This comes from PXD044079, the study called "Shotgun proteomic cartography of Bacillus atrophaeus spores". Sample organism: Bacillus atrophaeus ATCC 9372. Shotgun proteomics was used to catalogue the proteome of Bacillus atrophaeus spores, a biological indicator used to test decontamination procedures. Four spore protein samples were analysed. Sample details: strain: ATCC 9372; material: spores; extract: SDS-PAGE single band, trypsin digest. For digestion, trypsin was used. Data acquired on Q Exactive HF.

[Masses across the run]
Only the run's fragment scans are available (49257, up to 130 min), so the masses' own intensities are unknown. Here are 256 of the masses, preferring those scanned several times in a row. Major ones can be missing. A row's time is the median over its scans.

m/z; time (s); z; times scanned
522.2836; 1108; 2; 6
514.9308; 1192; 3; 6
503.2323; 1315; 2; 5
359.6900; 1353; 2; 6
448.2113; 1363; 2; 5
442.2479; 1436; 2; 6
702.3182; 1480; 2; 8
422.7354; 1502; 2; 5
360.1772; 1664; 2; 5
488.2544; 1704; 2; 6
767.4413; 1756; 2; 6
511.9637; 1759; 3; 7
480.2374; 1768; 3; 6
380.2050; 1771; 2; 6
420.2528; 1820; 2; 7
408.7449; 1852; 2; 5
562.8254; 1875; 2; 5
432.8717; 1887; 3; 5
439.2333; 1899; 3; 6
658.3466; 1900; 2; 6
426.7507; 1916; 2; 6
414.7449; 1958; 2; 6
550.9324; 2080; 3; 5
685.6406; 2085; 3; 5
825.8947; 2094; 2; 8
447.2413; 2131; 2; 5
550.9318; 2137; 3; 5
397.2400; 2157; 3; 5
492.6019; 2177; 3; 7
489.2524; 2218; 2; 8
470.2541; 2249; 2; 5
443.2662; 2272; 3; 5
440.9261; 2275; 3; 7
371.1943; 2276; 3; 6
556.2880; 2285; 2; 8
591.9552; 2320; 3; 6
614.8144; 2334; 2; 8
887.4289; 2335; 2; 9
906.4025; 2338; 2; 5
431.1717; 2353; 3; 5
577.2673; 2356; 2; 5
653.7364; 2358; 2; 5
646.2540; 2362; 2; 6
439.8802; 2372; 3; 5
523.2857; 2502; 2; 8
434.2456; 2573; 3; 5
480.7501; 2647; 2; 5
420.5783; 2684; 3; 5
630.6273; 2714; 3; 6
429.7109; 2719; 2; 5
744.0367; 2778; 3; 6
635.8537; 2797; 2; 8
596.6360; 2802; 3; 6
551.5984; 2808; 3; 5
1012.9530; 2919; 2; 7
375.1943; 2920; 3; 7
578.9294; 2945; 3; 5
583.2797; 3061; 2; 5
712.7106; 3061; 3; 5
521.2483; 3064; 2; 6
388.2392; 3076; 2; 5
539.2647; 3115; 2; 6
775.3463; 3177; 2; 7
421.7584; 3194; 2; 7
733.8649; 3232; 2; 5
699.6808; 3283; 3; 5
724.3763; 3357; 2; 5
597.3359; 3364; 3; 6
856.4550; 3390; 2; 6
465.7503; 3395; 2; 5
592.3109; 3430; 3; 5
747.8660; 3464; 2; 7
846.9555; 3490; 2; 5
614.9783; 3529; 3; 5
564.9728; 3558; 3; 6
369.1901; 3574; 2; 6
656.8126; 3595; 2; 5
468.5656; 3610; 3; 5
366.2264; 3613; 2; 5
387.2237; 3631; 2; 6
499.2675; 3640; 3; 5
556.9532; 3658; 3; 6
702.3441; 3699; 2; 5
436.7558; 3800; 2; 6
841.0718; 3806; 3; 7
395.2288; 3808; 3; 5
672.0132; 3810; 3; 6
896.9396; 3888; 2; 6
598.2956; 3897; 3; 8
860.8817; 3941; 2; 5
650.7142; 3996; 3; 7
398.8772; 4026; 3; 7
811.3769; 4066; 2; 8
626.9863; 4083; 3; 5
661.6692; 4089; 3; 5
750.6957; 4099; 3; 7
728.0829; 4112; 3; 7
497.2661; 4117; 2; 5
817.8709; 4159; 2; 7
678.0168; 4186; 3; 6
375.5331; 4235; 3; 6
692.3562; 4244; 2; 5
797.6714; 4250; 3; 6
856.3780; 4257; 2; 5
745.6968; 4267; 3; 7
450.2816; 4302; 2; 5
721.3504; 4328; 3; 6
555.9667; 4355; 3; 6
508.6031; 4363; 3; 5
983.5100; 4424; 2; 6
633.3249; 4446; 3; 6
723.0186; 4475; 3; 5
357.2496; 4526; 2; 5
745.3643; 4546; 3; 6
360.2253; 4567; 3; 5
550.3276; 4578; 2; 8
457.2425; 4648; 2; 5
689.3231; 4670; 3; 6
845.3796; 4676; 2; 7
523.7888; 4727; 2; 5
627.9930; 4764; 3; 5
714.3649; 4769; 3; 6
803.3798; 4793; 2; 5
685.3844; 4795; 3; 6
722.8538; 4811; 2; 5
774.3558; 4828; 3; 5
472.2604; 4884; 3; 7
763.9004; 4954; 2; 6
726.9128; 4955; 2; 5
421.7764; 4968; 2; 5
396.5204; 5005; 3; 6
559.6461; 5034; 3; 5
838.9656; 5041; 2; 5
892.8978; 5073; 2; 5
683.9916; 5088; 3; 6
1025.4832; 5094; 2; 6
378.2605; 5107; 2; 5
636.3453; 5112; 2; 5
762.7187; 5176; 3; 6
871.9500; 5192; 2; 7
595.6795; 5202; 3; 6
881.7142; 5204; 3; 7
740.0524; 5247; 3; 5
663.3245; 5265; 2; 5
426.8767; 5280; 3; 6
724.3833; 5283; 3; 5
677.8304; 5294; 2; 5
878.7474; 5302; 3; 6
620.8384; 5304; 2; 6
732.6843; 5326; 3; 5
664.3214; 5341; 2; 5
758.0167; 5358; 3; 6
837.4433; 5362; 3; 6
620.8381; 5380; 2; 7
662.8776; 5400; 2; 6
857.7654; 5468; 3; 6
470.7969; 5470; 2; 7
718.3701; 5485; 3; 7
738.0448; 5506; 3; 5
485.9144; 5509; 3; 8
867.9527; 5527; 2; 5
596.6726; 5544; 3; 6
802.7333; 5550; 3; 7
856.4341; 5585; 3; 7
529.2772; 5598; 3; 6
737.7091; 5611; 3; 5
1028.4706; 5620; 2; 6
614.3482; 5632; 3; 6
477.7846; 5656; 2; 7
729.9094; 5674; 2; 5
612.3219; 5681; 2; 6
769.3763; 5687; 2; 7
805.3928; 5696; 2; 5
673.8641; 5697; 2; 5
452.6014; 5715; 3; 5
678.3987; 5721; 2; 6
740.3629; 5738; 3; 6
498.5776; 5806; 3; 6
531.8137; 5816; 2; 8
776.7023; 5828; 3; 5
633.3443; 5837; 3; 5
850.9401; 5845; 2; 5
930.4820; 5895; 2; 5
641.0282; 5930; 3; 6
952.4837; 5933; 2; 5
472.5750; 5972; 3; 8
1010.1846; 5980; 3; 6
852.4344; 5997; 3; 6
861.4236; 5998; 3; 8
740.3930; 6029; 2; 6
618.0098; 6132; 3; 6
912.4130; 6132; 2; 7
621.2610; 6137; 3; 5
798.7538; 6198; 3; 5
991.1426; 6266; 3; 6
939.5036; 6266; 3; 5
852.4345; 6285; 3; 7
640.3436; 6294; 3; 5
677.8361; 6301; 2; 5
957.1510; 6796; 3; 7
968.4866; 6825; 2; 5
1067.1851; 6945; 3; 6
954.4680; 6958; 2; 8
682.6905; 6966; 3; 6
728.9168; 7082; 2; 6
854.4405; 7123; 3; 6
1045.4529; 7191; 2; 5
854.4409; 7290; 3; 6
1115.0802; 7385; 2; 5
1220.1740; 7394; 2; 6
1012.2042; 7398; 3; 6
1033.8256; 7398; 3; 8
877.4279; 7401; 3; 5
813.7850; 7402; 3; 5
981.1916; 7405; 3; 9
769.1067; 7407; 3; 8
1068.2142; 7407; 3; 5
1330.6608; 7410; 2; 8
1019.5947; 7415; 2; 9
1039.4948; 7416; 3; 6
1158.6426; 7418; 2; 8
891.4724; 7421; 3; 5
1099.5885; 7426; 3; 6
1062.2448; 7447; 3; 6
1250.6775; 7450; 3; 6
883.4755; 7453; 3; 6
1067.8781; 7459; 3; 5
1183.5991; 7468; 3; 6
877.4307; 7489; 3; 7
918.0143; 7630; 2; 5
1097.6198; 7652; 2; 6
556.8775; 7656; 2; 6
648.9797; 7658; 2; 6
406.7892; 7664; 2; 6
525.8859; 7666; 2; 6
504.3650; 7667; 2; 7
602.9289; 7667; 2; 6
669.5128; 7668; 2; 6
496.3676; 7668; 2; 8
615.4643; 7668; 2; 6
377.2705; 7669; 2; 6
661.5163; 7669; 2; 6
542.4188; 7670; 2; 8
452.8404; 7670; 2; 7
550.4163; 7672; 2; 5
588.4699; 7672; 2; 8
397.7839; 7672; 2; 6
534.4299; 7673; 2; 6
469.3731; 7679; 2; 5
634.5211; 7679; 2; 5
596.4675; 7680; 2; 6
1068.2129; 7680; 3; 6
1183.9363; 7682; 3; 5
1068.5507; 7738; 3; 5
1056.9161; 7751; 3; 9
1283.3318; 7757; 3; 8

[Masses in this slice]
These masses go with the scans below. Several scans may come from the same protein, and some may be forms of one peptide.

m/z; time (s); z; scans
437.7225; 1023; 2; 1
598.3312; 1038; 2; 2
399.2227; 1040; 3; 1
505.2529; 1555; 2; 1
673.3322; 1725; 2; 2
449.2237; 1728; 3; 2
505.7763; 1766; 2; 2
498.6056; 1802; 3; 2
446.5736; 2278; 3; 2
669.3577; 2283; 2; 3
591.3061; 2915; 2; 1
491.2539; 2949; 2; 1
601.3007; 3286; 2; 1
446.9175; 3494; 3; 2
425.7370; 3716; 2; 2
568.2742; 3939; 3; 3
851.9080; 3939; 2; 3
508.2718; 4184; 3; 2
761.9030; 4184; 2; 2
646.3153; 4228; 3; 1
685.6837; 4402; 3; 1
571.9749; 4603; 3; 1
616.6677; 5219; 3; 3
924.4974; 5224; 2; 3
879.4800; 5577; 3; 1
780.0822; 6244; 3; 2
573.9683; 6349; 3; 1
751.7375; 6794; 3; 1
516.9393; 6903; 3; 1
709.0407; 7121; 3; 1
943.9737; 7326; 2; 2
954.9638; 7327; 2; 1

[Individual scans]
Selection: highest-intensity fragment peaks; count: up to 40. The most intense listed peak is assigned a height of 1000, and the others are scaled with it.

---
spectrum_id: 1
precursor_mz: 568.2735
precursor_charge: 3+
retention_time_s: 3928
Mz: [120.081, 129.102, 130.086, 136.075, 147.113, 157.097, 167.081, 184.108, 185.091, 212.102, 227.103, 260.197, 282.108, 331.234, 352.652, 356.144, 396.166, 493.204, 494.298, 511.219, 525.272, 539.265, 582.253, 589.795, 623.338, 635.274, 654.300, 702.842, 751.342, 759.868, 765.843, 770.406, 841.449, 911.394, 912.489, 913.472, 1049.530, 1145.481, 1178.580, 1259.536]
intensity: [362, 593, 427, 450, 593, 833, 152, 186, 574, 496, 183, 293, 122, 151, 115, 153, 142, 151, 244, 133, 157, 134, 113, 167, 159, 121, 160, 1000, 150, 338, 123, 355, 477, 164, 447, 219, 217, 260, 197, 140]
Putative peptide: SPNPEEHAAFEYAIK
Confidence: 99%
Protein: Phosphoglucomutase (BATR1942_02255, A0ABN3Z9K5)
Explained peaks: imm(F) (120.081), y1-H2O (129.102), y1-NH3 (130.086), imm(Y) (136.075), y1 (147.113), a2 (157.097), b2-H2O (167.081), internal-PN-CO (184.108), b2 (185.091), internal-PN (212.102), internal-PE (227.103), y2 (260.197), b3-NH3 (282.108), y3 (331.234), internal-PEE (356.144), b7++ (396.166), internal-PEEH (493.204), y4 (494.298), internal-AFEY (511.219), y9++ (525.272), y14+++ (539.265), y10++ (589.795), y5 (623.338), internal-PEEHAA (635.274), y12++ (702.842), y13-NH3++ (751.342), y13++ (759.868), y6 (770.406), y7 (841.449), y8 (912.489), y9 (1049.530), y10 (1178.580)

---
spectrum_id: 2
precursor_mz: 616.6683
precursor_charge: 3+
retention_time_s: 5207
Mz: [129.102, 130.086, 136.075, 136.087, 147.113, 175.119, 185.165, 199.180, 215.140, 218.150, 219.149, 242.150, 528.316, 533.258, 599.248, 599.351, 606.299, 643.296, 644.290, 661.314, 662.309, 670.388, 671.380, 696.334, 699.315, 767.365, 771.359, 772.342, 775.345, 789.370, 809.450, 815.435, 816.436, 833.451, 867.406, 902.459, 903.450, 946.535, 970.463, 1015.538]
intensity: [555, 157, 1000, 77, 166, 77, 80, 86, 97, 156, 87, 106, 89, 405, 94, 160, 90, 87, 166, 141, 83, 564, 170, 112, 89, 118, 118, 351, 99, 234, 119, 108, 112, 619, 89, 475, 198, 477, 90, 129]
Putative peptide: KASAGLAAYILQQGEEAK
Confidence: 99%
Protein: Phosphoglucomutase (BATR1942_02255, A0ABN3Z9K5)
Explained peaks: y1-H2O (129.102), y1-NH3 (130.086), imm(Y) (136.075), y1 (147.113), y2 (218.150), internal-LQ (242.150), b6 (528.316), y5 (533.258), b7 (599.351), y6-NH3 (644.290), y6 (661.314), b8 (670.388), y7-H2O (771.359), y7-NH3 (772.342), y7 (789.370), b9-H2O (815.435), b9-H2O M+1 (816.436), b9 (833.451), y8 (902.459), b10 (946.535), y9 (1015.538)

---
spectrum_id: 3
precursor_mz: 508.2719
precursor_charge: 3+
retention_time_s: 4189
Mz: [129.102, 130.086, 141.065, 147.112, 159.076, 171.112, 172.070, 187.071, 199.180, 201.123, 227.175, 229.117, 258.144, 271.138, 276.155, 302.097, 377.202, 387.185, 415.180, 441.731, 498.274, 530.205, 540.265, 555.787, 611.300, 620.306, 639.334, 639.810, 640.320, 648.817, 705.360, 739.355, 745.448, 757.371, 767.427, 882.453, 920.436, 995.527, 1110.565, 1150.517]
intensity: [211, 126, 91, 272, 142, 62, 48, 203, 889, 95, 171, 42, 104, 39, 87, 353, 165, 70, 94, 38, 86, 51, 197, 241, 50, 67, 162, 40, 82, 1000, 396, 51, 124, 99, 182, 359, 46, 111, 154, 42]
Putative peptide: IIGEDIDKVYTEK
Confidence: 99%
Protein: Phosphoglucomutase (BATR1942_02255, A0ABN3Z9K5)
Explained peaks: y1-H2O (129.102), y1-NH3 (130.086), y1 (147.112), internal-GE-CO (159.076), internal-IG (171.112), internal-GE (187.071), a2 (199.180), internal-DI-CO (201.123), b2 (227.175), internal-DI (229.117), y2-H2O (258.144), y2 (276.155), internal-GED (302.097), y3 (377.202), internal-IGED (415.180), y7++ (441.731), y8++ (498.274), y4 (540.265), y9++ (555.787), y10-H2O++ (611.300), y10++ (620.306), y5 (639.334), y11-H2O++ (639.810), y11++ (648.817), y12++ (705.360), y6 (767.427), y7 (882.453), y9 (1110.565)

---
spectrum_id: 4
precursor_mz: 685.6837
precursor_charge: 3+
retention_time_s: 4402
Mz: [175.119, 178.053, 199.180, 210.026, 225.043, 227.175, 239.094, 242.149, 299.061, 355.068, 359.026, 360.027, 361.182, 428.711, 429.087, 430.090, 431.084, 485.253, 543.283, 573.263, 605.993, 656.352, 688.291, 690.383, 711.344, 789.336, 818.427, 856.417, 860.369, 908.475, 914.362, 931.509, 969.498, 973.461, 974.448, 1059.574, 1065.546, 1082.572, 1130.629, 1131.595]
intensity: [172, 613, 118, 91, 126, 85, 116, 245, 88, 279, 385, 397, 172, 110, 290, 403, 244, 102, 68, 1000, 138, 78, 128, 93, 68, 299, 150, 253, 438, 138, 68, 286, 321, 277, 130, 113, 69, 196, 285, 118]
Putative peptide: LGKEQNADILIATDPDADR
Confidence: 99%
Protein: Phosphoglucomutase (BATR1942_02255, A0ABN3Z9K5)
Explained peaks: y1 (175.119), internal-IL-CO (199.180), internal-IL (227.175), y3 (361.182), b8++ (428.711), b9++ (485.253), y5 (573.263), y6 (688.291), y7 (789.336), b8 (856.417), y8 (860.369), b9 (969.498), y9 (973.461)

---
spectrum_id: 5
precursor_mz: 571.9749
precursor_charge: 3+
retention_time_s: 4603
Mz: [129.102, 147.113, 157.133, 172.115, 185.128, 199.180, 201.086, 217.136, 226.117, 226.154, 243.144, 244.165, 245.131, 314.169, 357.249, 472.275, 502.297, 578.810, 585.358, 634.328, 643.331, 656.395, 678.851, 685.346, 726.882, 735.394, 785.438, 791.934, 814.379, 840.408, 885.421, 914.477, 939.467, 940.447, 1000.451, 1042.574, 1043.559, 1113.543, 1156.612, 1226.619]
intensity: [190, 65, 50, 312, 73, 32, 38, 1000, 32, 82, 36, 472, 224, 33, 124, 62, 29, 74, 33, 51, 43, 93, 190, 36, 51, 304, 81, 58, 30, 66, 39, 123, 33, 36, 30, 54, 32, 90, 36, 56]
Putative peptide: MILAENKEEAIDLPK
Confidence: 99%
Protein: Phosphoglucomutase (BATR1942_02255, A0ABN3Z9K5)
Explained peaks: y1-H2O (129.102), y1 (147.113), internal-LA-CO (157.133), internal-LA (185.128), internal-AE (201.086), a2 (217.136), y2-H2O (226.154), internal-NK (243.144), y2 (244.165), b2 (245.131), internal-LAE (314.169), y3 (357.249), y4 (472.275), y10++ (578.810), y5 (585.358), y11-H2O++ (634.328), y11++ (643.331), y6 (656.395), y12++ (678.851), y13++ (735.394), y7 (785.438), y14++ (791.934), y8 (914.477), y9 (1042.574), y10 (1156.612)

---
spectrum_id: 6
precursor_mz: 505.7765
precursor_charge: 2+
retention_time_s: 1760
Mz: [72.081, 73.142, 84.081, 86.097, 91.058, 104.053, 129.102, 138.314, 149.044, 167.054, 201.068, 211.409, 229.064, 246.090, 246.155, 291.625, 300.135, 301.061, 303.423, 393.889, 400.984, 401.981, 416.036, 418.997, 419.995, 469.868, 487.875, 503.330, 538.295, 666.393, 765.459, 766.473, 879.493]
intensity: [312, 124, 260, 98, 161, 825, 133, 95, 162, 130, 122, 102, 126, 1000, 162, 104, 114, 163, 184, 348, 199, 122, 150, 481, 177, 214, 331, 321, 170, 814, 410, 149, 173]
Putative peptide: MNVYTVRK
Confidence: 99%
Protein: Phosphoglucomutase (BATR1942_02255, A0ABN3Z9K5)
Explained peaks: imm(V) (72.081), imm(K-NH3) (84.081), imm(M) (104.053), y1-H2O (129.102), b2-NH3 (229.064), b2 (246.090), y4 (503.330), y5 (666.393), y6 (765.459), y7 (879.493)

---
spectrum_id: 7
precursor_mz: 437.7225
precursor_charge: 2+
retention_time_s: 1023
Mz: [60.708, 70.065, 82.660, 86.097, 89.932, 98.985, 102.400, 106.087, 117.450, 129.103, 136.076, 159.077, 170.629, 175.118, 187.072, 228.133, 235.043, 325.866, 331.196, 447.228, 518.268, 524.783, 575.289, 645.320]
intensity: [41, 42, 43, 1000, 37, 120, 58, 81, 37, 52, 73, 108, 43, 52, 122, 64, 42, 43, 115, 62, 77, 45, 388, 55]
Putative peptide: GEIGAGTNR
Confidence: 99%
Protein: Phosphoglucomutase (BATR1942_02255, A0ABN3Z9K5)
Explained peaks: imm(L/I) (86.097), a2 (159.077), y1 (175.118), b2 (187.072), y4 (447.228), y5 (518.268), y6 (575.289)

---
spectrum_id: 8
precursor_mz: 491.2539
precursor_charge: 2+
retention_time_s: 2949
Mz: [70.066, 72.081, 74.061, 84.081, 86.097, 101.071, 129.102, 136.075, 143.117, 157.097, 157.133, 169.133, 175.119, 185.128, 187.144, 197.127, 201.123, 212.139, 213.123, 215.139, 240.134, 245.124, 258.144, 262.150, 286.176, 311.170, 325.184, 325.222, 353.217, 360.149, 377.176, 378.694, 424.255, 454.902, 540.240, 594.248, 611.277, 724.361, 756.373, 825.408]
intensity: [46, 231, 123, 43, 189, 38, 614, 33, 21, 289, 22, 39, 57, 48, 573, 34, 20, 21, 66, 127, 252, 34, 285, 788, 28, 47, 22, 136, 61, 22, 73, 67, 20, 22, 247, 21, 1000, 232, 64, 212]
Putative peptide: GVTIAYDSR
Confidence: 99%
Protein: Phosphoglucomutase (BATR1942_02255, A0ABN3Z9K5)
Explained peaks: imm(V) (72.081), imm(T) (74.061), imm(L/I) (86.097), a2 (129.102), imm(Y) (136.075), b2 (157.097), internal-IA-CO (157.133), y1 (175.119), internal-IA (185.128), internal-TI-CO (187.144), internal-TI-H2O (197.127), internal-VT (201.123), internal-TI (215.139), b3-H2O (240.134), y2-NH3 (245.124), b3 (258.144), y2 (262.150), internal-TIA (286.176), b4-H2O (353.217), y3-NH3 (360.149), y3 (377.176), b5-H2O (424.255), y4 (540.240), y5-NH3 (594.248), y5 (611.277), y6 (724.361), y7 (825.408)

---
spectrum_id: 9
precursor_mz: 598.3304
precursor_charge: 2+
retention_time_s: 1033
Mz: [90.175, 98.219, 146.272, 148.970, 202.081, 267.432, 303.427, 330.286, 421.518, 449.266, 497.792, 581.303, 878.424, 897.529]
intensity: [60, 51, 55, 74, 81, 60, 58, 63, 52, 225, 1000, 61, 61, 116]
Putative peptide: SNPPQQIAGKR
Confidence: 60%
Protein: Phosphoglucomutase (BATR1942_02255, A0ABN3Z9K5), if the peptide is right
Explained peaks: b2 (202.081), y8++ (449.266), y9++ (497.792), y8 (897.529)

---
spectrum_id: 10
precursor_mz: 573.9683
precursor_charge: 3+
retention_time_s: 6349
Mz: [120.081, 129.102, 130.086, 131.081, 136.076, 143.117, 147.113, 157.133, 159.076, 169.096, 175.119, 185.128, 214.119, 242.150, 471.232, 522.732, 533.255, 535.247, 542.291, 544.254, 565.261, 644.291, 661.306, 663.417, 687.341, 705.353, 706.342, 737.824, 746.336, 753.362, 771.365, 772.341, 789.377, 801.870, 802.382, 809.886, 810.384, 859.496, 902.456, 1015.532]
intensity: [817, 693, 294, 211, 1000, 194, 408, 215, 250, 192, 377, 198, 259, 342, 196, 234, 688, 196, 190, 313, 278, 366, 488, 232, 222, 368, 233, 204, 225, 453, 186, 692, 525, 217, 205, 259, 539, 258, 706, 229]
Relative to scan 2, this peptide measures about 128.10 Da lighter. Recurring here: that scan's y1, y5, y6, y7, y8 and y9. Shifted by that mass: scan 2's b8 to 542.291 (b7 here), b9 to 705.353 (b8 here).
Putative peptide: ASAGLAAYILQQGEEAK
Confidence: 99%
Protein: Phosphoglucomutase (BATR1942_02255, A0ABN3Z9K5)
Explained peaks: y1-H2O (129.102), y1-NH3 (130.086), a2 (131.081), imm(Y) (136.076), y1 (147.113), internal-LA-CO (157.133), b2 (159.076), internal-LA (185.128), internal-LQ (242.150), y5 (533.255), b7 (542.291), y6-NH3 (644.291), y6 (661.306), b8-H2O (687.341), b8 (705.353), y7-H2O (771.365), y7-NH3 (772.341), y7 (789.377), y8 (902.456), y9 (1015.532)

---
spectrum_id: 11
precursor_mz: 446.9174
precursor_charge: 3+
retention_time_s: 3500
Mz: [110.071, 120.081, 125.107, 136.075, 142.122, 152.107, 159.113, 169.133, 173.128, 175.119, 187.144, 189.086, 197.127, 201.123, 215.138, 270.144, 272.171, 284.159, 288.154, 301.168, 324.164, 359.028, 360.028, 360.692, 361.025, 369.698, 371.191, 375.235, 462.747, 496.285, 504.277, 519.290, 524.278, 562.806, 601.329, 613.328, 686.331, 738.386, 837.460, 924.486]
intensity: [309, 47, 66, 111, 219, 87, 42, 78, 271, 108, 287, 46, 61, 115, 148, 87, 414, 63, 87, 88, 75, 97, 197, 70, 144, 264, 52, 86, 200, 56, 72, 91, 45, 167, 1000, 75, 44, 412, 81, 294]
Putative peptide: LTSISVHPELSR
Confidence: 99%
Protein: Phosphoglucomutase (BATR1942_02255, A0ABN3Z9K5)
Explained peaks: imm(H) (110.071), internal-SI-CO (173.128), y1 (175.119), a2 (187.144), internal-TS (189.086), b2-H2O (197.127), internal-SI (201.123), b2 (215.138), internal-SIS-H2O (270.144), b3-H2O (284.159), internal-SIS (288.154), y5++ (301.168), internal-SVH (324.164), y6-H2O++ (360.692), y6++ (369.698), y3 (375.235), y8++ (462.747), y4 (504.277), y9++ (519.290), y10++ (562.806), y5 (601.329), y11++ (613.328), y6 (738.386), y7 (837.460), y8 (924.486)

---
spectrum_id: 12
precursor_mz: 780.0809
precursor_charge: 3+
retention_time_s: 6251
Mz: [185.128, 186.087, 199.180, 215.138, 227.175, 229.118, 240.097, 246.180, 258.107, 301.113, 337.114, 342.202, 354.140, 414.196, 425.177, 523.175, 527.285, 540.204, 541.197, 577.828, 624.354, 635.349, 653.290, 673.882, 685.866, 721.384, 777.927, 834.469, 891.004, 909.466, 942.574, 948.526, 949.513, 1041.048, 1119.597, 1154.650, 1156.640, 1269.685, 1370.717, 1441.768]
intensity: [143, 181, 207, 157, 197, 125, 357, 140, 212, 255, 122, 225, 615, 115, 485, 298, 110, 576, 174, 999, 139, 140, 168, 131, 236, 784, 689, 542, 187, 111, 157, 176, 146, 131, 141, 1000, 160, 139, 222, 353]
Putative peptide: EQNADILIATDPDADRLGIAVK
Confidence: 99%
Protein: Phosphoglucomutase (BATR1942_02255, A0ABN3Z9K5)
Explained peaks: internal-IA (185.128), internal-NA (186.087), internal-IL-CO (199.180), internal-IL (227.175), internal-DI (229.118), b2-H2O (240.097), y2 (246.180), b2 (258.107), internal-NAD (301.113), internal-DIL (342.202), b3-H2O (354.140), internal-NADI (414.196), b4-H2O (425.177), b5-H2O (540.204), b5-NH3 (541.197), y11++ (577.828), y12++ (635.349), b6-H2O (653.290), y13++ (685.866), y14++ (721.384), y15++ (777.927), y16++ (834.469), y17++ (891.004), y9 (942.574), y18++ (948.526), y20++ (1041.048), y11 (1154.650), y12 (1269.685), y13 (1370.717), y14 (1441.768)

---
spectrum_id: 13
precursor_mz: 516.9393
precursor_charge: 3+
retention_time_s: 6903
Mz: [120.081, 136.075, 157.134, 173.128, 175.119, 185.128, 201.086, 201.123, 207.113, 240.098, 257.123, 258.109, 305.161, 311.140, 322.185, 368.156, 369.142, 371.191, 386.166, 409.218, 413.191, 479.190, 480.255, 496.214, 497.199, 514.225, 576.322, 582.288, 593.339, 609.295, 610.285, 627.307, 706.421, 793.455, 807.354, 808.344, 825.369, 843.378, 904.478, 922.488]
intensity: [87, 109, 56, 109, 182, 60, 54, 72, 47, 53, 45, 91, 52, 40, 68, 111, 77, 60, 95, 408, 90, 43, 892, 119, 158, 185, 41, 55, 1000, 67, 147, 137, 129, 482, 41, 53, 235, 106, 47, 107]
Putative peptide: QGAEQIESILASFR
Confidence: 99%
Protein: Phosphoglucomutase (BATR1942_02255, A0ABN3Z9K5)
Explained peaks: imm(F) (120.081), internal-LA-CO (157.134), internal-SI-CO (173.128), y1 (175.119), internal-LA (185.128), internal-AE (201.086), internal-SI (201.123), b3-NH3 (240.098), b3 (257.123), internal-EQ (258.109), y2-NH3 (305.161), y2 (322.185), b4-H2O (368.156), b4-NH3 (369.142), internal-EQI (371.191), b4 (386.166), y3 (409.218), y4 (480.255), b5-H2O (496.214), b5-NH3 (497.199), b5 (514.225), y5 (593.339), b6-H2O (609.295), b6-NH3 (610.285), b6 (627.307), y6 (706.421), y7 (793.455), b8-H2O (825.369), b8 (843.378), y8-H2O (904.478), y8 (922.488)

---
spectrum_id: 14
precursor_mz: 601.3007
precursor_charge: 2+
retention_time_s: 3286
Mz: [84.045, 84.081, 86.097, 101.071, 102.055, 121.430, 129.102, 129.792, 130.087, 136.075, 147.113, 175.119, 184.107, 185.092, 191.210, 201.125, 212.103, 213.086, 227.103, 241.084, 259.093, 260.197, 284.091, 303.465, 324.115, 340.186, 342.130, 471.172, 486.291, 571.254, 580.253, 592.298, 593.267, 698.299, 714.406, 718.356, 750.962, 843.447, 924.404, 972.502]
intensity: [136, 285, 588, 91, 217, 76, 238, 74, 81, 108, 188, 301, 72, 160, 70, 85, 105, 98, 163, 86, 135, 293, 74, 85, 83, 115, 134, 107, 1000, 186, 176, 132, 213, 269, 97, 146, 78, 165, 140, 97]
Putative peptide: QTEELDPEIK
Confidence: 99%
Protein: Phosphoglucomutase (BATR1942_02255, A0ABN3Z9K5)
Explained peaks: imm(E-H2O) (84.045), imm(K-NH3) (84.081), imm(L/I) (86.097), a1 (101.071), imm(E) (102.055), y1-H2O (129.102), y1-NH3 (130.087), y1 (147.113), b2-H2O (212.103), b2-NH3 (213.086), internal-PE (227.103), internal-EE-H2O (241.084), internal-EE (259.093), y2 (260.197), internal-PEI (340.186), b3-NH3 (342.130), b4-NH3 (471.172), y4 (486.291), precursor-H2O++ (592.298), b6-H2O (698.299), y6 (714.406), y7 (843.447), b8-H2O (924.404), y8 (972.502)

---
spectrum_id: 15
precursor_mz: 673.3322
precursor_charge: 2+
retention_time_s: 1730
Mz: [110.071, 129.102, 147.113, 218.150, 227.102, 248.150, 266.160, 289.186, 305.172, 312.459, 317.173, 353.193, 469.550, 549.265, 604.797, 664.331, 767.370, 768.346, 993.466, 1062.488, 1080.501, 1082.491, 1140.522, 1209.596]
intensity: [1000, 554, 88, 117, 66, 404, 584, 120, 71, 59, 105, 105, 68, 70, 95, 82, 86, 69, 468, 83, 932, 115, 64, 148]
Putative peptide: HKSPEFAMEAAK
Confidence: 99%
Protein: Phosphoglucomutase (BATR1942_02255, A0ABN3Z9K5)
Explained peaks: imm(H) (110.071), y1-H2O (129.102), y1 (147.113), y2 (218.150), internal-PE (227.102), b2-H2O (248.150), b2 (266.160), y3 (289.186), b3 (353.193), y5 (549.265), y11++ (604.797), precursor-H2O++ (664.331), y7 (767.370), y9 (993.466), y10-H2O (1062.488), y10 (1080.501)

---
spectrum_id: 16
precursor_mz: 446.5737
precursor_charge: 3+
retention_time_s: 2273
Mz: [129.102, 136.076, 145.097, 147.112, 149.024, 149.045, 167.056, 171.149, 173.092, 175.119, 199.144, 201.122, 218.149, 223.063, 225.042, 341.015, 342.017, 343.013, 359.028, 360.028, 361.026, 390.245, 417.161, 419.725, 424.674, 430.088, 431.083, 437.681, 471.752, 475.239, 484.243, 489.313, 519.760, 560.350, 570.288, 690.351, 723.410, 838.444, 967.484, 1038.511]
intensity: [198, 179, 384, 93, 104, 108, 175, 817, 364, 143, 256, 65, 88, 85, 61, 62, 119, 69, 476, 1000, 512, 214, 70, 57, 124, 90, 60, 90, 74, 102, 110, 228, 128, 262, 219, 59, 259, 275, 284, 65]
Putative peptide: VVTAEDYAVSKR
Confidence: 99%
Protein: Phosphoglucomutase (BATR1942_02255, A0ABN3Z9K5)
Explained peaks: imm(Y) (136.076), internal-TA-CO (145.097), a2 (171.149), internal-TA (173.092), y1 (175.119), b2 (199.144), internal-VT (201.122), y3 (390.245), internal-TAED (417.161), y7++ (419.725), y8-H2O++ (475.239), y8++ (484.243), y4 (489.313), y9++ (519.760), y5 (560.350), y10++ (570.288), y6 (723.410), y7 (838.444), y8 (967.484), y9 (1038.511)

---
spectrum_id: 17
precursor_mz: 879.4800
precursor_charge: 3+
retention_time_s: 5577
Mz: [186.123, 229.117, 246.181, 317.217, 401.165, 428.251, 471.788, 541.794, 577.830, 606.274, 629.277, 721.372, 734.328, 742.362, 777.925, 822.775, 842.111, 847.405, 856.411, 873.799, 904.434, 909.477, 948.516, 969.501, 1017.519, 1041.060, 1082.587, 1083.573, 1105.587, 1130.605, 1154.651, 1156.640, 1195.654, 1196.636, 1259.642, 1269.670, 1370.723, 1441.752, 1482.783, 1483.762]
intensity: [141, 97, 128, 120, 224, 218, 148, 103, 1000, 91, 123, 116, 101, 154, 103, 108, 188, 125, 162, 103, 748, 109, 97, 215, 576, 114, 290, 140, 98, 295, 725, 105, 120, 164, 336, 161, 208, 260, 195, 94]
Compared with scan 12, this peptide measures about 298.20 Da heavier. Shared peaks include that scan's y11++, y12, y13, y14, y14++, y15++, y18++ and y20++.
Putative peptide: LGKEQNADILIATDPDADRLGIAVK
Confidence: 99%
Protein: Phosphoglucomutase (BATR1942_02255, A0ABN3Z9K5)
Explained peaks: internal-GK (186.123), internal-DI (229.117), y2 (246.181), y3 (317.217), b4 (428.251), y9++ (471.788), b10++ (541.794), y11++ (577.830), y14++ (721.372), y15++ (777.925), y23+++ (822.775), b8 (856.411), precursor-NH3+++ (873.799), y18++ (948.516), b9 (969.501), y20++ (1041.060), b10 (1082.587), y11 (1154.651), b11 (1195.654), y12 (1269.670), y13 (1370.723), y14 (1441.752), b14 (1482.783)
Probably co-isolated: VGDEVEIIGLQEENSK, 2+, precursor 879.94. Ions: b4 (401.165), y5 (606.274), b6 (629.277), y6 (734.328), b7 (742.362), y8 (904.434), y9 (1017.519), y10 (1130.605), y11 (1259.642)

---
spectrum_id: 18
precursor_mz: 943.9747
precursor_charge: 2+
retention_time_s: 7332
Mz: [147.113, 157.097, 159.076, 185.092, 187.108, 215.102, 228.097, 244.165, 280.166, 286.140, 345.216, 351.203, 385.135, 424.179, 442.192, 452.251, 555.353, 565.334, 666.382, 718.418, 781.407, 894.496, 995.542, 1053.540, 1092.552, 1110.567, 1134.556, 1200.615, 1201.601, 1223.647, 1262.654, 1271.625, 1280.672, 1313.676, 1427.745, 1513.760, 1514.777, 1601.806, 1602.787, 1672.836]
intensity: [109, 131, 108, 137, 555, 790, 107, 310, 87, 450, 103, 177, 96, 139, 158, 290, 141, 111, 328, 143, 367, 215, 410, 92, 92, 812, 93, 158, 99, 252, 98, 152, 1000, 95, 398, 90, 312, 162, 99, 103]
Putative peptide: DVASSFGLDTIDTLTGFK
Confidence: 99%
Protein: Phosphoglucomutase (BATR1942_02255, A0ABN3Z9K5)
Explained peaks: y1 (147.113), internal-AS (159.076), a2 (187.108), b2 (215.102), b3 (286.140), y3 (351.203), b5-H2O (442.192), y4 (452.251), y5 (565.334), y6 (666.382), y7 (781.407), y8 (894.496), y9 (995.542), y10-H2O (1092.552), y10 (1110.567), y11 (1223.647), y12-H2O (1262.654), y12 (1280.672), y13 (1427.745), y14 (1514.777), y15 (1601.806), y16 (1672.836)

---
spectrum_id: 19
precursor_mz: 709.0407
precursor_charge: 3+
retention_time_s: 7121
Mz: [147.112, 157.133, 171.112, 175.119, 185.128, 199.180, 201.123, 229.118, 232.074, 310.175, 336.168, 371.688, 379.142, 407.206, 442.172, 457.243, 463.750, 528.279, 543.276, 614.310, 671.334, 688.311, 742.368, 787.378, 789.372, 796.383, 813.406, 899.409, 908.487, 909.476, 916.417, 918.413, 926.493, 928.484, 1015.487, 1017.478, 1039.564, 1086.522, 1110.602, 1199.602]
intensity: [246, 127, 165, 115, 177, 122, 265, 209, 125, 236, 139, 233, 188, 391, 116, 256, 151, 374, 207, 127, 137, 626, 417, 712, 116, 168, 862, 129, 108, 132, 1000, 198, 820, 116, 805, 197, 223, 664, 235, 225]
Putative peptide: DKDAIQAALLAVEVC(cam)AFYK
Confidence: 99%
Protein: Phosphoglucomutase (BATR1942_02255, A0ABN3Z9K5)
Explained peaks: y1 (147.112), internal-AI-CO (157.133), internal-AV (171.112), internal-AI (185.128), internal-VE-CO (201.123), internal-VE (229.118), internal-C(cam)A (232.074), y2 (310.175), b6++ (336.168), b7++ (371.688), internal-C(cam)AF (379.142), b8++ (407.206), y3 (457.243), b9++ (463.750), y4 (528.279), b5 (543.276), b6 (671.334), y5 (688.311), b7 (742.368), y6 (787.378), b8-NH3 (796.383), b8 (813.406), b9-H2O (908.487), y7 (916.417), b9 (926.493), y8 (1015.487), b10 (1039.564), y9 (1086.522), b11 (1110.602), y10 (1199.602)

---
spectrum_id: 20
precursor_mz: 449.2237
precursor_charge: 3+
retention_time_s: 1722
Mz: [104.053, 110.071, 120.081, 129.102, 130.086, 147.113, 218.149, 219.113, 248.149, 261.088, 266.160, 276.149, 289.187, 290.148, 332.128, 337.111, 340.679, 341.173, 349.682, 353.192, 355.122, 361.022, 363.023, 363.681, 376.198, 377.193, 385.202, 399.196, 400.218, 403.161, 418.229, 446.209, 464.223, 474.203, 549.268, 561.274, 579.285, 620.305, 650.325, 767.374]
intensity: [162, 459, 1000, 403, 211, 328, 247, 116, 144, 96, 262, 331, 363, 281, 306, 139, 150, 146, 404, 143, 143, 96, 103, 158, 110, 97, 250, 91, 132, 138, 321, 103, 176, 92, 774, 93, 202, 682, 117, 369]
Same neutral mass as scan 15, at another charge and at about the same time. The peaks in common include that scan's b2, b3, y1, y2, y3, y5 and y7.
Putative peptide: HKSPEFAMEAAK
Confidence: 99%
Protein: Phosphoglucomutase (BATR1942_02255, A0ABN3Z9K5)
Explained peaks: imm(M) (104.053), imm(H) (110.071), imm(F) (120.081), y1-H2O (129.102), y1-NH3 (130.086), y1 (147.113), y2 (218.149), internal-FA (219.113), b2-H2O (248.149), internal-ME (261.088), b2 (266.160), y3 (289.187), b5++ (290.148), internal-AME (332.128), b3 (353.192), b6++ (363.681), b7++ (399.196), y4-H2O (400.218), internal-AMEA (403.161), y4 (418.229), y5 (549.268), b5-H2O (561.274), b5 (579.285), y6 (620.305), y7 (767.374)

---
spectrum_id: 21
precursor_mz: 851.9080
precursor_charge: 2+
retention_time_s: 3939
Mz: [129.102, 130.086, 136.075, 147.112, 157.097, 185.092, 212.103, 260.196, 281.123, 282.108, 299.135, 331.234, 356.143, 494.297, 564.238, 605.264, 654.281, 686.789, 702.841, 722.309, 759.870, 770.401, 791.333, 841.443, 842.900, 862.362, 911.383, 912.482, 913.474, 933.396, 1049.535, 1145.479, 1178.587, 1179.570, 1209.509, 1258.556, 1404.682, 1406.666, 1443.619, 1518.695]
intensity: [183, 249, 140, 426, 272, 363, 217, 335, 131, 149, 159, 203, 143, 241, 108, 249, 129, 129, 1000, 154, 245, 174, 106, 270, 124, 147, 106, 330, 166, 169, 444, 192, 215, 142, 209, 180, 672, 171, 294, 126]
Same neutral mass as scan 1, at another charge and at about the same time. The peaks in common include that scan's y4, y6, y7, y8, y9, y10, y12++ and y13++.
Putative peptide: SPNPEEHAAFEYAIK
Confidence: 99%
Protein: Phosphoglucomutase (BATR1942_02255, A0ABN3Z9K5)
Explained peaks: y1-H2O (129.102), y1-NH3 (130.086), imm(Y) (136.075), y1 (147.112), a2 (157.097), b2 (185.092), internal-PN (212.103), y2 (260.196), b3-H2O (281.123), b3-NH3 (282.108), b3 (299.135), y3 (331.234), internal-PEE (356.143), y4 (494.297), internal-PEEHA (564.238), b11++ (605.264), b6 (654.281), b12++ (686.789), y12++ (702.841), b13++ (722.309), y13++ (759.870), y6 (770.401), b7 (791.333), y7 (841.443), precursor-H2O++ (842.900), b8 (862.362), y8 (912.482), b9 (933.396), y9 (1049.535), y10 (1178.587), b11 (1209.509), y12 (1404.682), b13 (1443.619), y13 (1518.695)

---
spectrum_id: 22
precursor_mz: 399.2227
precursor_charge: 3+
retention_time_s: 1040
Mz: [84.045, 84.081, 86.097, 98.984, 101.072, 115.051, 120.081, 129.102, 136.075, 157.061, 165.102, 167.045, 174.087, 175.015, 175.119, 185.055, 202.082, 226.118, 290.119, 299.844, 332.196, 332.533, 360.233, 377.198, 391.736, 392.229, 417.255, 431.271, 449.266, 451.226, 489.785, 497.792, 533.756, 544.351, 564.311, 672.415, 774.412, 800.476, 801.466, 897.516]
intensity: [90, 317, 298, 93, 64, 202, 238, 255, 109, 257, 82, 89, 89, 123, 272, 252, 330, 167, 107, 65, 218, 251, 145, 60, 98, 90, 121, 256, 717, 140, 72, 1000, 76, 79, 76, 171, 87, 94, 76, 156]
Putative peptide: SNPPQQIAGKR
Confidence: 99%
Protein: Phosphoglucomutase (BATR1942_02255, A0ABN3Z9K5)
Explained peaks: imm(Q-NH3) (84.045), imm(K-NH3) (84.081), imm(L/I) (86.097), imm(Q) (101.072), a2 (174.087), y1 (175.119), b2-NH3 (185.055), b2 (202.082), internal-PQ (226.118), y8+++ (299.844), y9+++ (332.196), y9+++ M+1 (332.533), y3 (360.233), y7-NH3++ (392.229), y4 (431.271), y8++ (449.266), internal-PPQQ (451.226), y9++ (497.792), y5 (544.351), internal-PPQQI (564.311), y6 (672.415), y7 (800.476), y8 (897.516)

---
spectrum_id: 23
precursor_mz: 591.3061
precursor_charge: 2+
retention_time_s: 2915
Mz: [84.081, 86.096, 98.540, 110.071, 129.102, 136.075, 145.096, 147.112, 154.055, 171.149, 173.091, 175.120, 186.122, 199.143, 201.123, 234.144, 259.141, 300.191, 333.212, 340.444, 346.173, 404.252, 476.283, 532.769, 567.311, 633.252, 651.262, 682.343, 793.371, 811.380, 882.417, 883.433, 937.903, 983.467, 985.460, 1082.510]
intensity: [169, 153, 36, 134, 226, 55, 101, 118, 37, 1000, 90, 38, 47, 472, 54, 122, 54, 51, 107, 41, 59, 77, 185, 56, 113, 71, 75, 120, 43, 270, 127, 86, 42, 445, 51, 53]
Compared with scan 16, the neutral mass is about 156.10 Da lighter. Recurring here: that scan's b2. Shifted by that mass: that scan's y3 to 234.144 (y2 here), y4 to 333.212 (y3 here), y5 to 404.252 (y4 here), y6 to 567.311 (y5 here), y7 to 682.343 (y6 here).
Putative peptide: VVTAEDYAVSK
Confidence: 99%
Protein: Phosphoglucomutase (BATR1942_02255, A0ABN3Z9K5)
Explained peaks: imm(K-NH3) (84.081), y1-H2O (129.102), imm(Y) (136.075), internal-TA-CO (145.096), y1 (147.112), a2 (171.149), internal-TA (173.091), b2 (199.143), internal-VT (201.123), y2 (234.144), b3 (300.191), y3 (333.212), y4 (404.252), y10-H2O++ (532.769), y5 (567.311), y6 (682.343), y7-H2O (793.371), y7 (811.380), y8 (882.417), y9 (983.467)

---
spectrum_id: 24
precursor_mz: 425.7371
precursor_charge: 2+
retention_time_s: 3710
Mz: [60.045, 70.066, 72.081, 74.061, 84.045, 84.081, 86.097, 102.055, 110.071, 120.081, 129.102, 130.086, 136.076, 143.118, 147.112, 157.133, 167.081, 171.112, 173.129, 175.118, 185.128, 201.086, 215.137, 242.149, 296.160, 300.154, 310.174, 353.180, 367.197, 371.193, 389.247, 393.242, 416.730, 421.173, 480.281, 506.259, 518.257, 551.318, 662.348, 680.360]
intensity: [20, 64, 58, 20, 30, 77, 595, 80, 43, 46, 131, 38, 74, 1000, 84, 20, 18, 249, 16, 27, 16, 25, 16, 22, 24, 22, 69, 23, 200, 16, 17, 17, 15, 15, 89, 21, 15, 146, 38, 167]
Putative peptide: GLEALGYK
Confidence: 98%
Protein: Phosphoglucomutase (BATR1942_02255, A0ABN3Z9K5)
Explained peaks: imm(E-H2O) (84.045), imm(K-NH3) (84.081), imm(L/I) (86.097), imm(E) (102.055), y1-H2O (129.102), y1-NH3 (130.086), imm(Y) (136.076), a2 (143.118), y1 (147.112), internal-AL-CO (157.133), b2 (171.112), internal-AL (185.128), internal-EA (201.086), internal-ALG (242.149), b3 (300.154), y2 (310.174), b4-H2O (353.180), y3 (367.197), b4 (371.193), precursor-H2O++ (416.730), y4 (480.281), y5 (551.318), y6-H2O (662.348), y6 (680.360)

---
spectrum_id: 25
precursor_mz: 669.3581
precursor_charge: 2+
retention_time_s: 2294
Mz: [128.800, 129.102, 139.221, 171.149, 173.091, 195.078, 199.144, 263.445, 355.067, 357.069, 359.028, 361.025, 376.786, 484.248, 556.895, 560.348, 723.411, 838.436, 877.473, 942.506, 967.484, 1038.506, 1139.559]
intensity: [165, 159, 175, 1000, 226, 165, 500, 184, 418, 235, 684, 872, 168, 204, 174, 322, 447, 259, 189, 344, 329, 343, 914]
Same neutral mass as scan 16, at another charge and at about the same time. Recurring here: that scan's b2, y5, y6, y7, y8, y8++ and y9.
Putative peptide: VVTAEDYAVSKR
Confidence: 99%
Protein: Phosphoglucomutase (BATR1942_02255, A0ABN3Z9K5)
Explained peaks: a2 (171.149), internal-TA (173.091), b2 (199.144), y8++ (484.248), y5 (560.348), y6 (723.411), y7 (838.436), y8 (967.484), y9 (1038.506), y10 (1139.559)

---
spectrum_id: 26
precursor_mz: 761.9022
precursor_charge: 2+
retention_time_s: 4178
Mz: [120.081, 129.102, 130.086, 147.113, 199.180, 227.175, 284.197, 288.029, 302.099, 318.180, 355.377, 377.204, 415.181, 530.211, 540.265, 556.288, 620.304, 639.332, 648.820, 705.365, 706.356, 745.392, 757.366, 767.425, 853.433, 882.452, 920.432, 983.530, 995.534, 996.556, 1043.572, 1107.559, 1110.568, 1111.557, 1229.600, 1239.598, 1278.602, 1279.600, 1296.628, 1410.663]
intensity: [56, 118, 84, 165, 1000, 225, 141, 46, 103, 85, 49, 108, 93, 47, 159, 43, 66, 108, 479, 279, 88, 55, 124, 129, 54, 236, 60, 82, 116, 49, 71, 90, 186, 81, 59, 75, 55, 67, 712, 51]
The same neutral mass as scan 3, at another charge and at about the same time. Recurring here: that scan's y4, y5, y6, y7, y9, y10++, y11++ and y12++.
Putative peptide: IIGEDIDKVYTEK
Confidence: 99%
Protein: Phosphoglucomutase (BATR1942_02255, A0ABN3Z9K5)
Explained peaks: y1-H2O (129.102), y1-NH3 (130.086), y1 (147.113), a2 (199.180), b2 (227.175), b3 (284.197), internal-GED (302.099), y3 (377.204), internal-IGED (415.181), y4 (540.265), y10++ (620.304), y5 (639.332), y11++ (648.820), y12++ (705.365), y6 (767.425), y7 (882.452), b9 (983.530), y8 (995.534), y9 (1110.568), y10 (1239.598), y11-H2O (1278.602), y11-NH3 (1279.600), y11 (1296.628)

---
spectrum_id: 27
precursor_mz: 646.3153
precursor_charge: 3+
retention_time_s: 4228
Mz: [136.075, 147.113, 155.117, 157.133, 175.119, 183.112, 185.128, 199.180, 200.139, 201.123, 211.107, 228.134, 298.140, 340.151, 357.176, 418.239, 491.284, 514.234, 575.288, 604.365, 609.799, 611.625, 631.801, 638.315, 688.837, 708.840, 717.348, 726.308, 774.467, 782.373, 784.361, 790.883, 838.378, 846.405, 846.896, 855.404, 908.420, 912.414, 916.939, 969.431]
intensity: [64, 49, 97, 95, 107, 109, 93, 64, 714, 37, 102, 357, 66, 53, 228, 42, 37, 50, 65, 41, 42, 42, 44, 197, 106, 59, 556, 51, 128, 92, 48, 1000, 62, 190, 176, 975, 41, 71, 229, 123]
Putative peptide: NLEFGTGGMRGEIGAGTNR
Confidence: 90%
Protein: Phosphoglucomutase (BATR1942_02255, A0ABN3Z9K5)
Explained peaks: y1 (175.119), a2 (200.139), b2-NH3 (211.107), b2 (228.134), b3-NH3 (340.151), b3 (357.176), y6 (575.288), y12++ (609.799), y13++ (638.315), y14++ (688.837), y15-NH3++ (708.840), y15++ (717.348), y16-NH3++ (782.373), y16++ (790.883), y17-H2O++ (846.405), y17-NH3++ (846.896), y17++ (855.404)

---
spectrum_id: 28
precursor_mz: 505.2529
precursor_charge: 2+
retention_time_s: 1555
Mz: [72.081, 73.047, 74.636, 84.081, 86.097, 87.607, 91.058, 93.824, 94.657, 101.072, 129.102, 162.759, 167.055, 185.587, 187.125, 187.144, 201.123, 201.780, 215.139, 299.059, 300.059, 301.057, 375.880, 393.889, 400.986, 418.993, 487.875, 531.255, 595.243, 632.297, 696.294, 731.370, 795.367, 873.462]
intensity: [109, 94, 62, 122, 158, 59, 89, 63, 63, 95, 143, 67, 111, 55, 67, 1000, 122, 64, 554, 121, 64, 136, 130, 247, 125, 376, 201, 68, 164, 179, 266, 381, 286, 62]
Putative peptide: TIVTSEM(ox)GR
Confidence: 90%
Protein: Phosphoglucomutase (BATR1942_02255, A0ABN3Z9K5)
Explained peaks: imm(V) (72.081), imm(L/I) (86.097), a2 (187.144), internal-VT (201.123), b2 (215.139), y5-CH4SO (531.255), y5 (595.243), y6-CH4SO (632.297), y6 (696.294), y7-CH4SO (731.370), y7 (795.367)

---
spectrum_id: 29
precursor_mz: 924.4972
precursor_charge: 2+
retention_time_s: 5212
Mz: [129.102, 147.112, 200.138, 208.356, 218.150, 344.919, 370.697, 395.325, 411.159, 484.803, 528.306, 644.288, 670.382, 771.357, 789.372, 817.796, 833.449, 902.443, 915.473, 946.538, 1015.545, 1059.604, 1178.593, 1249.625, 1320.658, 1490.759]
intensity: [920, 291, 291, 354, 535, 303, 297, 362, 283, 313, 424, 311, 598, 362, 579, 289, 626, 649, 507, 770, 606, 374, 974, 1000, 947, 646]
Same neutral mass as scan 2, in a different charge state and at about the same time. Recurring here: scan 2's b8, b9, b10, y1, y2, y7, y8 and y9.
Putative peptide: KASAGLAAYILQQGEEAK
Confidence: 99%
Protein: Phosphoglucomutase (BATR1942_02255, A0ABN3Z9K5)
Explained peaks: y1-H2O (129.102), y1 (147.112), b2 (200.138), y2 (218.150), b6 (528.306), y6-NH3 (644.288), b8 (670.382), y7-H2O (771.357), y7 (789.372), b9 (833.449), y8 (902.443), precursor-H2O++ (915.473), b10 (946.538), y9 (1015.545), b11 (1059.604), y10 (1178.593), y11 (1249.625), y12 (1320.658), y14 (1490.759)

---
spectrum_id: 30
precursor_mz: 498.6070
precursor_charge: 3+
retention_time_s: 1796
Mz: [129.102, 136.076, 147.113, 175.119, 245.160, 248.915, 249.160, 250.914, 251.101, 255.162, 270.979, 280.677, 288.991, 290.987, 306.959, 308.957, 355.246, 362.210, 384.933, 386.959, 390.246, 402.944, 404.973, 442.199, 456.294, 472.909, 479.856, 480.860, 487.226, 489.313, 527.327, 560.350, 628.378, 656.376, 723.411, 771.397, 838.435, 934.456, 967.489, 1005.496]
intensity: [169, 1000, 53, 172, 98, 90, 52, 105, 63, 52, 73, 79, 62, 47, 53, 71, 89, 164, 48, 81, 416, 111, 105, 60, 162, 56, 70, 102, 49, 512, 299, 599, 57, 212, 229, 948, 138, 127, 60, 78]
Against scan 25, this peptide measures about 156.10 Da heavier. The peaks in common include scan 25's y5, y6, y7 and y8. Shifted by that mass: scan 25's b2 to 355.246 (b3 here).
Putative peptide: RVVTAEDYAVSKR
Confidence: 99%
Protein: Phosphoglucomutase (BATR1942_02255, A0ABN3Z9K5)
Explained peaks: imm(Y) (136.076), y1 (175.119), y4++ (245.160), b5-H2O++ (255.162), y5++ (280.677), b3 (355.246), y6++ (362.210), y3 (390.246), b4 (456.294), y4 (489.313), b5 (527.327), y5 (560.350), a6 (628.378), b6 (656.376), y6 (723.411), b7 (771.397), y7 (838.435), b8 (934.456), y8 (967.489), b9 (1005.496)

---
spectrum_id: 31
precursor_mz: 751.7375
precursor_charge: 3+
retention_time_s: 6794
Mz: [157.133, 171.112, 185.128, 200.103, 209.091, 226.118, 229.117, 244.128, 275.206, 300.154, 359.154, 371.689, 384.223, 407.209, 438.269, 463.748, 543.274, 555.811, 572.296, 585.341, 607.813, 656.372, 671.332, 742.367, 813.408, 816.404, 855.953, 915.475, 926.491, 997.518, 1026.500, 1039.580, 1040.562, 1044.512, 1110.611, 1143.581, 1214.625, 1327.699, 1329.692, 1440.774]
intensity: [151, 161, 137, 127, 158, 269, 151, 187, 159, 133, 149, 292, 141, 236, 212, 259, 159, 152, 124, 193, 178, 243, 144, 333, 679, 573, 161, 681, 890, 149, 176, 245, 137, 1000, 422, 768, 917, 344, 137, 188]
Relative to scan 19, the neutral mass is about 128.09 Da heavier. Shared peaks include that scan's b7, b7++, b8, b8++, b9, b9++, b10 and b11. Shifted by that mass: scan 19's y1 to 275.206 (y2 here), y2 to 438.269 (y3 here), y3 to 585.341 (y4 here), y4 to 656.372 (y5 here), y5 to 816.404 (y6 here).
Putative peptide: DKDAIQAALLAVEVC(cam)AFYKK
Confidence: 99%
Protein: Phosphoglucomutase (BATR1942_02255, A0ABN3Z9K5)
Explained peaks: internal-AI-CO (157.133), internal-AV (171.112), internal-AI (185.128), internal-QA (200.103), b2-H2O (226.118), internal-VE (229.117), b2 (244.128), y2 (275.206), internal-DAI (300.154), b3 (359.154), b7++ (371.689), internal-AIQA (384.223), b8++ (407.209), y3 (438.269), b9++ (463.748), b5 (543.274), b11++ (555.811), y9++ (572.296), y4 (585.341), y10++ (607.813), y5 (656.372), b6 (671.332), b7 (742.367), b8 (813.408), y6 (816.404), y15++ (855.953), y7 (915.475), b9 (926.491), y8-H2O (1026.500), b10 (1039.580), y8 (1044.512), b11 (1110.611), y9 (1143.581), y10 (1214.625), y11 (1327.699), y12 (1440.774)

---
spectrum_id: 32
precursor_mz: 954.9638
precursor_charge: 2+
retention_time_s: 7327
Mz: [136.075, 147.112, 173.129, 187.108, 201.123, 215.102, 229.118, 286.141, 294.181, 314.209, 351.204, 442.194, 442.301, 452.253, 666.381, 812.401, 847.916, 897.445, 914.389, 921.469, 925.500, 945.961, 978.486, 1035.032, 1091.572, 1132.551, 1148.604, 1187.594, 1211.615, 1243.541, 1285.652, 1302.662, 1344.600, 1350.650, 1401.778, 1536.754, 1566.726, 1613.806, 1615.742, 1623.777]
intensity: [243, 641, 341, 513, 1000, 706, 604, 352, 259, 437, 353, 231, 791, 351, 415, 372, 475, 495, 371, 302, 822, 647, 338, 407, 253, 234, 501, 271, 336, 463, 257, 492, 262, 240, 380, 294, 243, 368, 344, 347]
Compared with scan 18, the neutral mass is about 21.98 Da heavier. The peaks in common include that scan's b2, b3, y1, y3, y4 and y6. Moved by the same mass: scan 18's y10 to 1132.551, y12 to 1302.662, y14 to 1536.754, y15 to 1623.777.
Putative peptide: DVASSFGLDTIDTLTGFK, carrying a sodium ion in place of a proton (+21.982 Da) at an undetermined site
Confidence: 90%
Protein: Phosphoglucomutase (BATR1942_02255, A0ABN3Z9K5)
Explained peaks: y1 (147.112), a2 (187.108), internal-ID-CO (201.123), b2 (215.102), internal-ID (229.118), b3 (286.141), y2 (294.181), y3 (351.204), b5-H2O (442.194), y4 (452.253), y6 (666.381), y15++ (812.401), y16++ (847.916), y17++ (897.445), b9 (914.389), precursor-H2O++ (945.961), y10 (1132.551), b12 (1243.541), y12-NH3 (1285.652), y12 (1302.662), b13 (1344.600), y14 (1536.754), b16 (1615.742), y15 (1623.777)

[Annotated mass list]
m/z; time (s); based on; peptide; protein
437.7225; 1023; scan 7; GEIGAGTNR; Phosphoglucomutase (A0ABN3Z9K5)
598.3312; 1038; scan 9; SNPPQQIAGKR (uncertain); Phosphoglucomutase (A0ABN3Z9K5), if the peptide is right
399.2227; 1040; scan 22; SNPPQQIAGKR; Phosphoglucomutase (A0ABN3Z9K5)
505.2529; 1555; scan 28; TIVTSEM(ox)GR; Phosphoglucomutase (A0ABN3Z9K5)
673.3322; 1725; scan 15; HKSPEFAMEAAK; Phosphoglucomutase (A0ABN3Z9K5)
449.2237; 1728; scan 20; HKSPEFAMEAAK; Phosphoglucomutase (A0ABN3Z9K5)
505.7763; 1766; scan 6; MNVYTVRK; Phosphoglucomutase (A0ABN3Z9K5)
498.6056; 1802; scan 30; RVVTAEDYAVSKR; Phosphoglucomutase (A0ABN3Z9K5)
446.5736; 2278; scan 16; VVTAEDYAVSKR; Phosphoglucomutase (A0ABN3Z9K5)
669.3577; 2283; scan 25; VVTAEDYAVSKR; Phosphoglucomutase (A0ABN3Z9K5)
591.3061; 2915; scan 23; VVTAEDYAVSK; Phosphoglucomutase (A0ABN3Z9K5)
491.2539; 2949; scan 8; GVTIAYDSR; Phosphoglucomutase (A0ABN3Z9K5)
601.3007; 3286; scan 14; QTEELDPEIK; Phosphoglucomutase (A0ABN3Z9K5)
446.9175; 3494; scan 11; LTSISVHPELSR; Phosphoglucomutase (A0ABN3Z9K5)
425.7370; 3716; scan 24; GLEALGYK; Phosphoglucomutase (A0ABN3Z9K5)
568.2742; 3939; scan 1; SPNPEEHAAFEYAIK; Phosphoglucomutase (A0ABN3Z9K5)
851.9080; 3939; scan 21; SPNPEEHAAFEYAIK; Phosphoglucomutase (A0ABN3Z9K5)
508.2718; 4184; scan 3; IIGEDIDKVYTEK; Phosphoglucomutase (A0ABN3Z9K5)
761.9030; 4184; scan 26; IIGEDIDKVYTEK; Phosphoglucomutase (A0ABN3Z9K5)
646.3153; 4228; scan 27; NLEFGTGGMRGEIGAGTNR; Phosphoglucomutase (A0ABN3Z9K5)
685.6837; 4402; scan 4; LGKEQNADILIATDPDADR; Phosphoglucomutase (A0ABN3Z9K5)
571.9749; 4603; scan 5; MILAENKEEAIDLPK; Phosphoglucomutase (A0ABN3Z9K5)
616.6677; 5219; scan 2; KASAGLAAYILQQGEEAK; Phosphoglucomutase (A0ABN3Z9K5)
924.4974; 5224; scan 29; KASAGLAAYILQQGEEAK; Phosphoglucomutase (A0ABN3Z9K5)
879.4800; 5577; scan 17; LGKEQNADILIATDPDADRLGIAVK; Phosphoglucomutase (A0ABN3Z9K5)
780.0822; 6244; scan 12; EQNADILIATDPDADRLGIAVK; Phosphoglucomutase (A0ABN3Z9K5)
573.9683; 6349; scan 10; ASAGLAAYILQQGEEAK; Phosphoglucomutase (A0ABN3Z9K5)
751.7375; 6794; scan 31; DKDAIQAALLAVEVC(cam)AFYKK; Phosphoglucomutase (A0ABN3Z9K5)
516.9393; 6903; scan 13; QGAEQIESILASFR; Phosphoglucomutase (A0ABN3Z9K5)
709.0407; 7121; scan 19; DKDAIQAALLAVEVC(cam)AFYK; Phosphoglucomutase (A0ABN3Z9K5)
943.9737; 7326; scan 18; DVASSFGLDTIDTLTGFK; Phosphoglucomutase (A0ABN3Z9K5)
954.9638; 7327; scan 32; DVASSFGLDTIDTLTGFK plus a sodium ion in place of a proton (+21.982 Da), site not determined; Phosphoglucomutase (A0ABN3Z9K5)

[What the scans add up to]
- Scans 1, 2, 3, 4, 5, 6, 7, 8, 10, 11, 12, 13, 14, 15, 16, 17, 18, 19, 20, 21, 22, 23, 24, 25, 26, 27, 28, 29, 30, 31 and 32: 25 peptides of Phosphoglucomutase (BATR1942_02255, A0ABN3Z9K5). These scans cover residues 12-21, 41-84, 87-107, 202-226, 248-255, 275-314, 355-381, 416-435 and 467-518 of its 582 residues. Scan 9 may belong here too.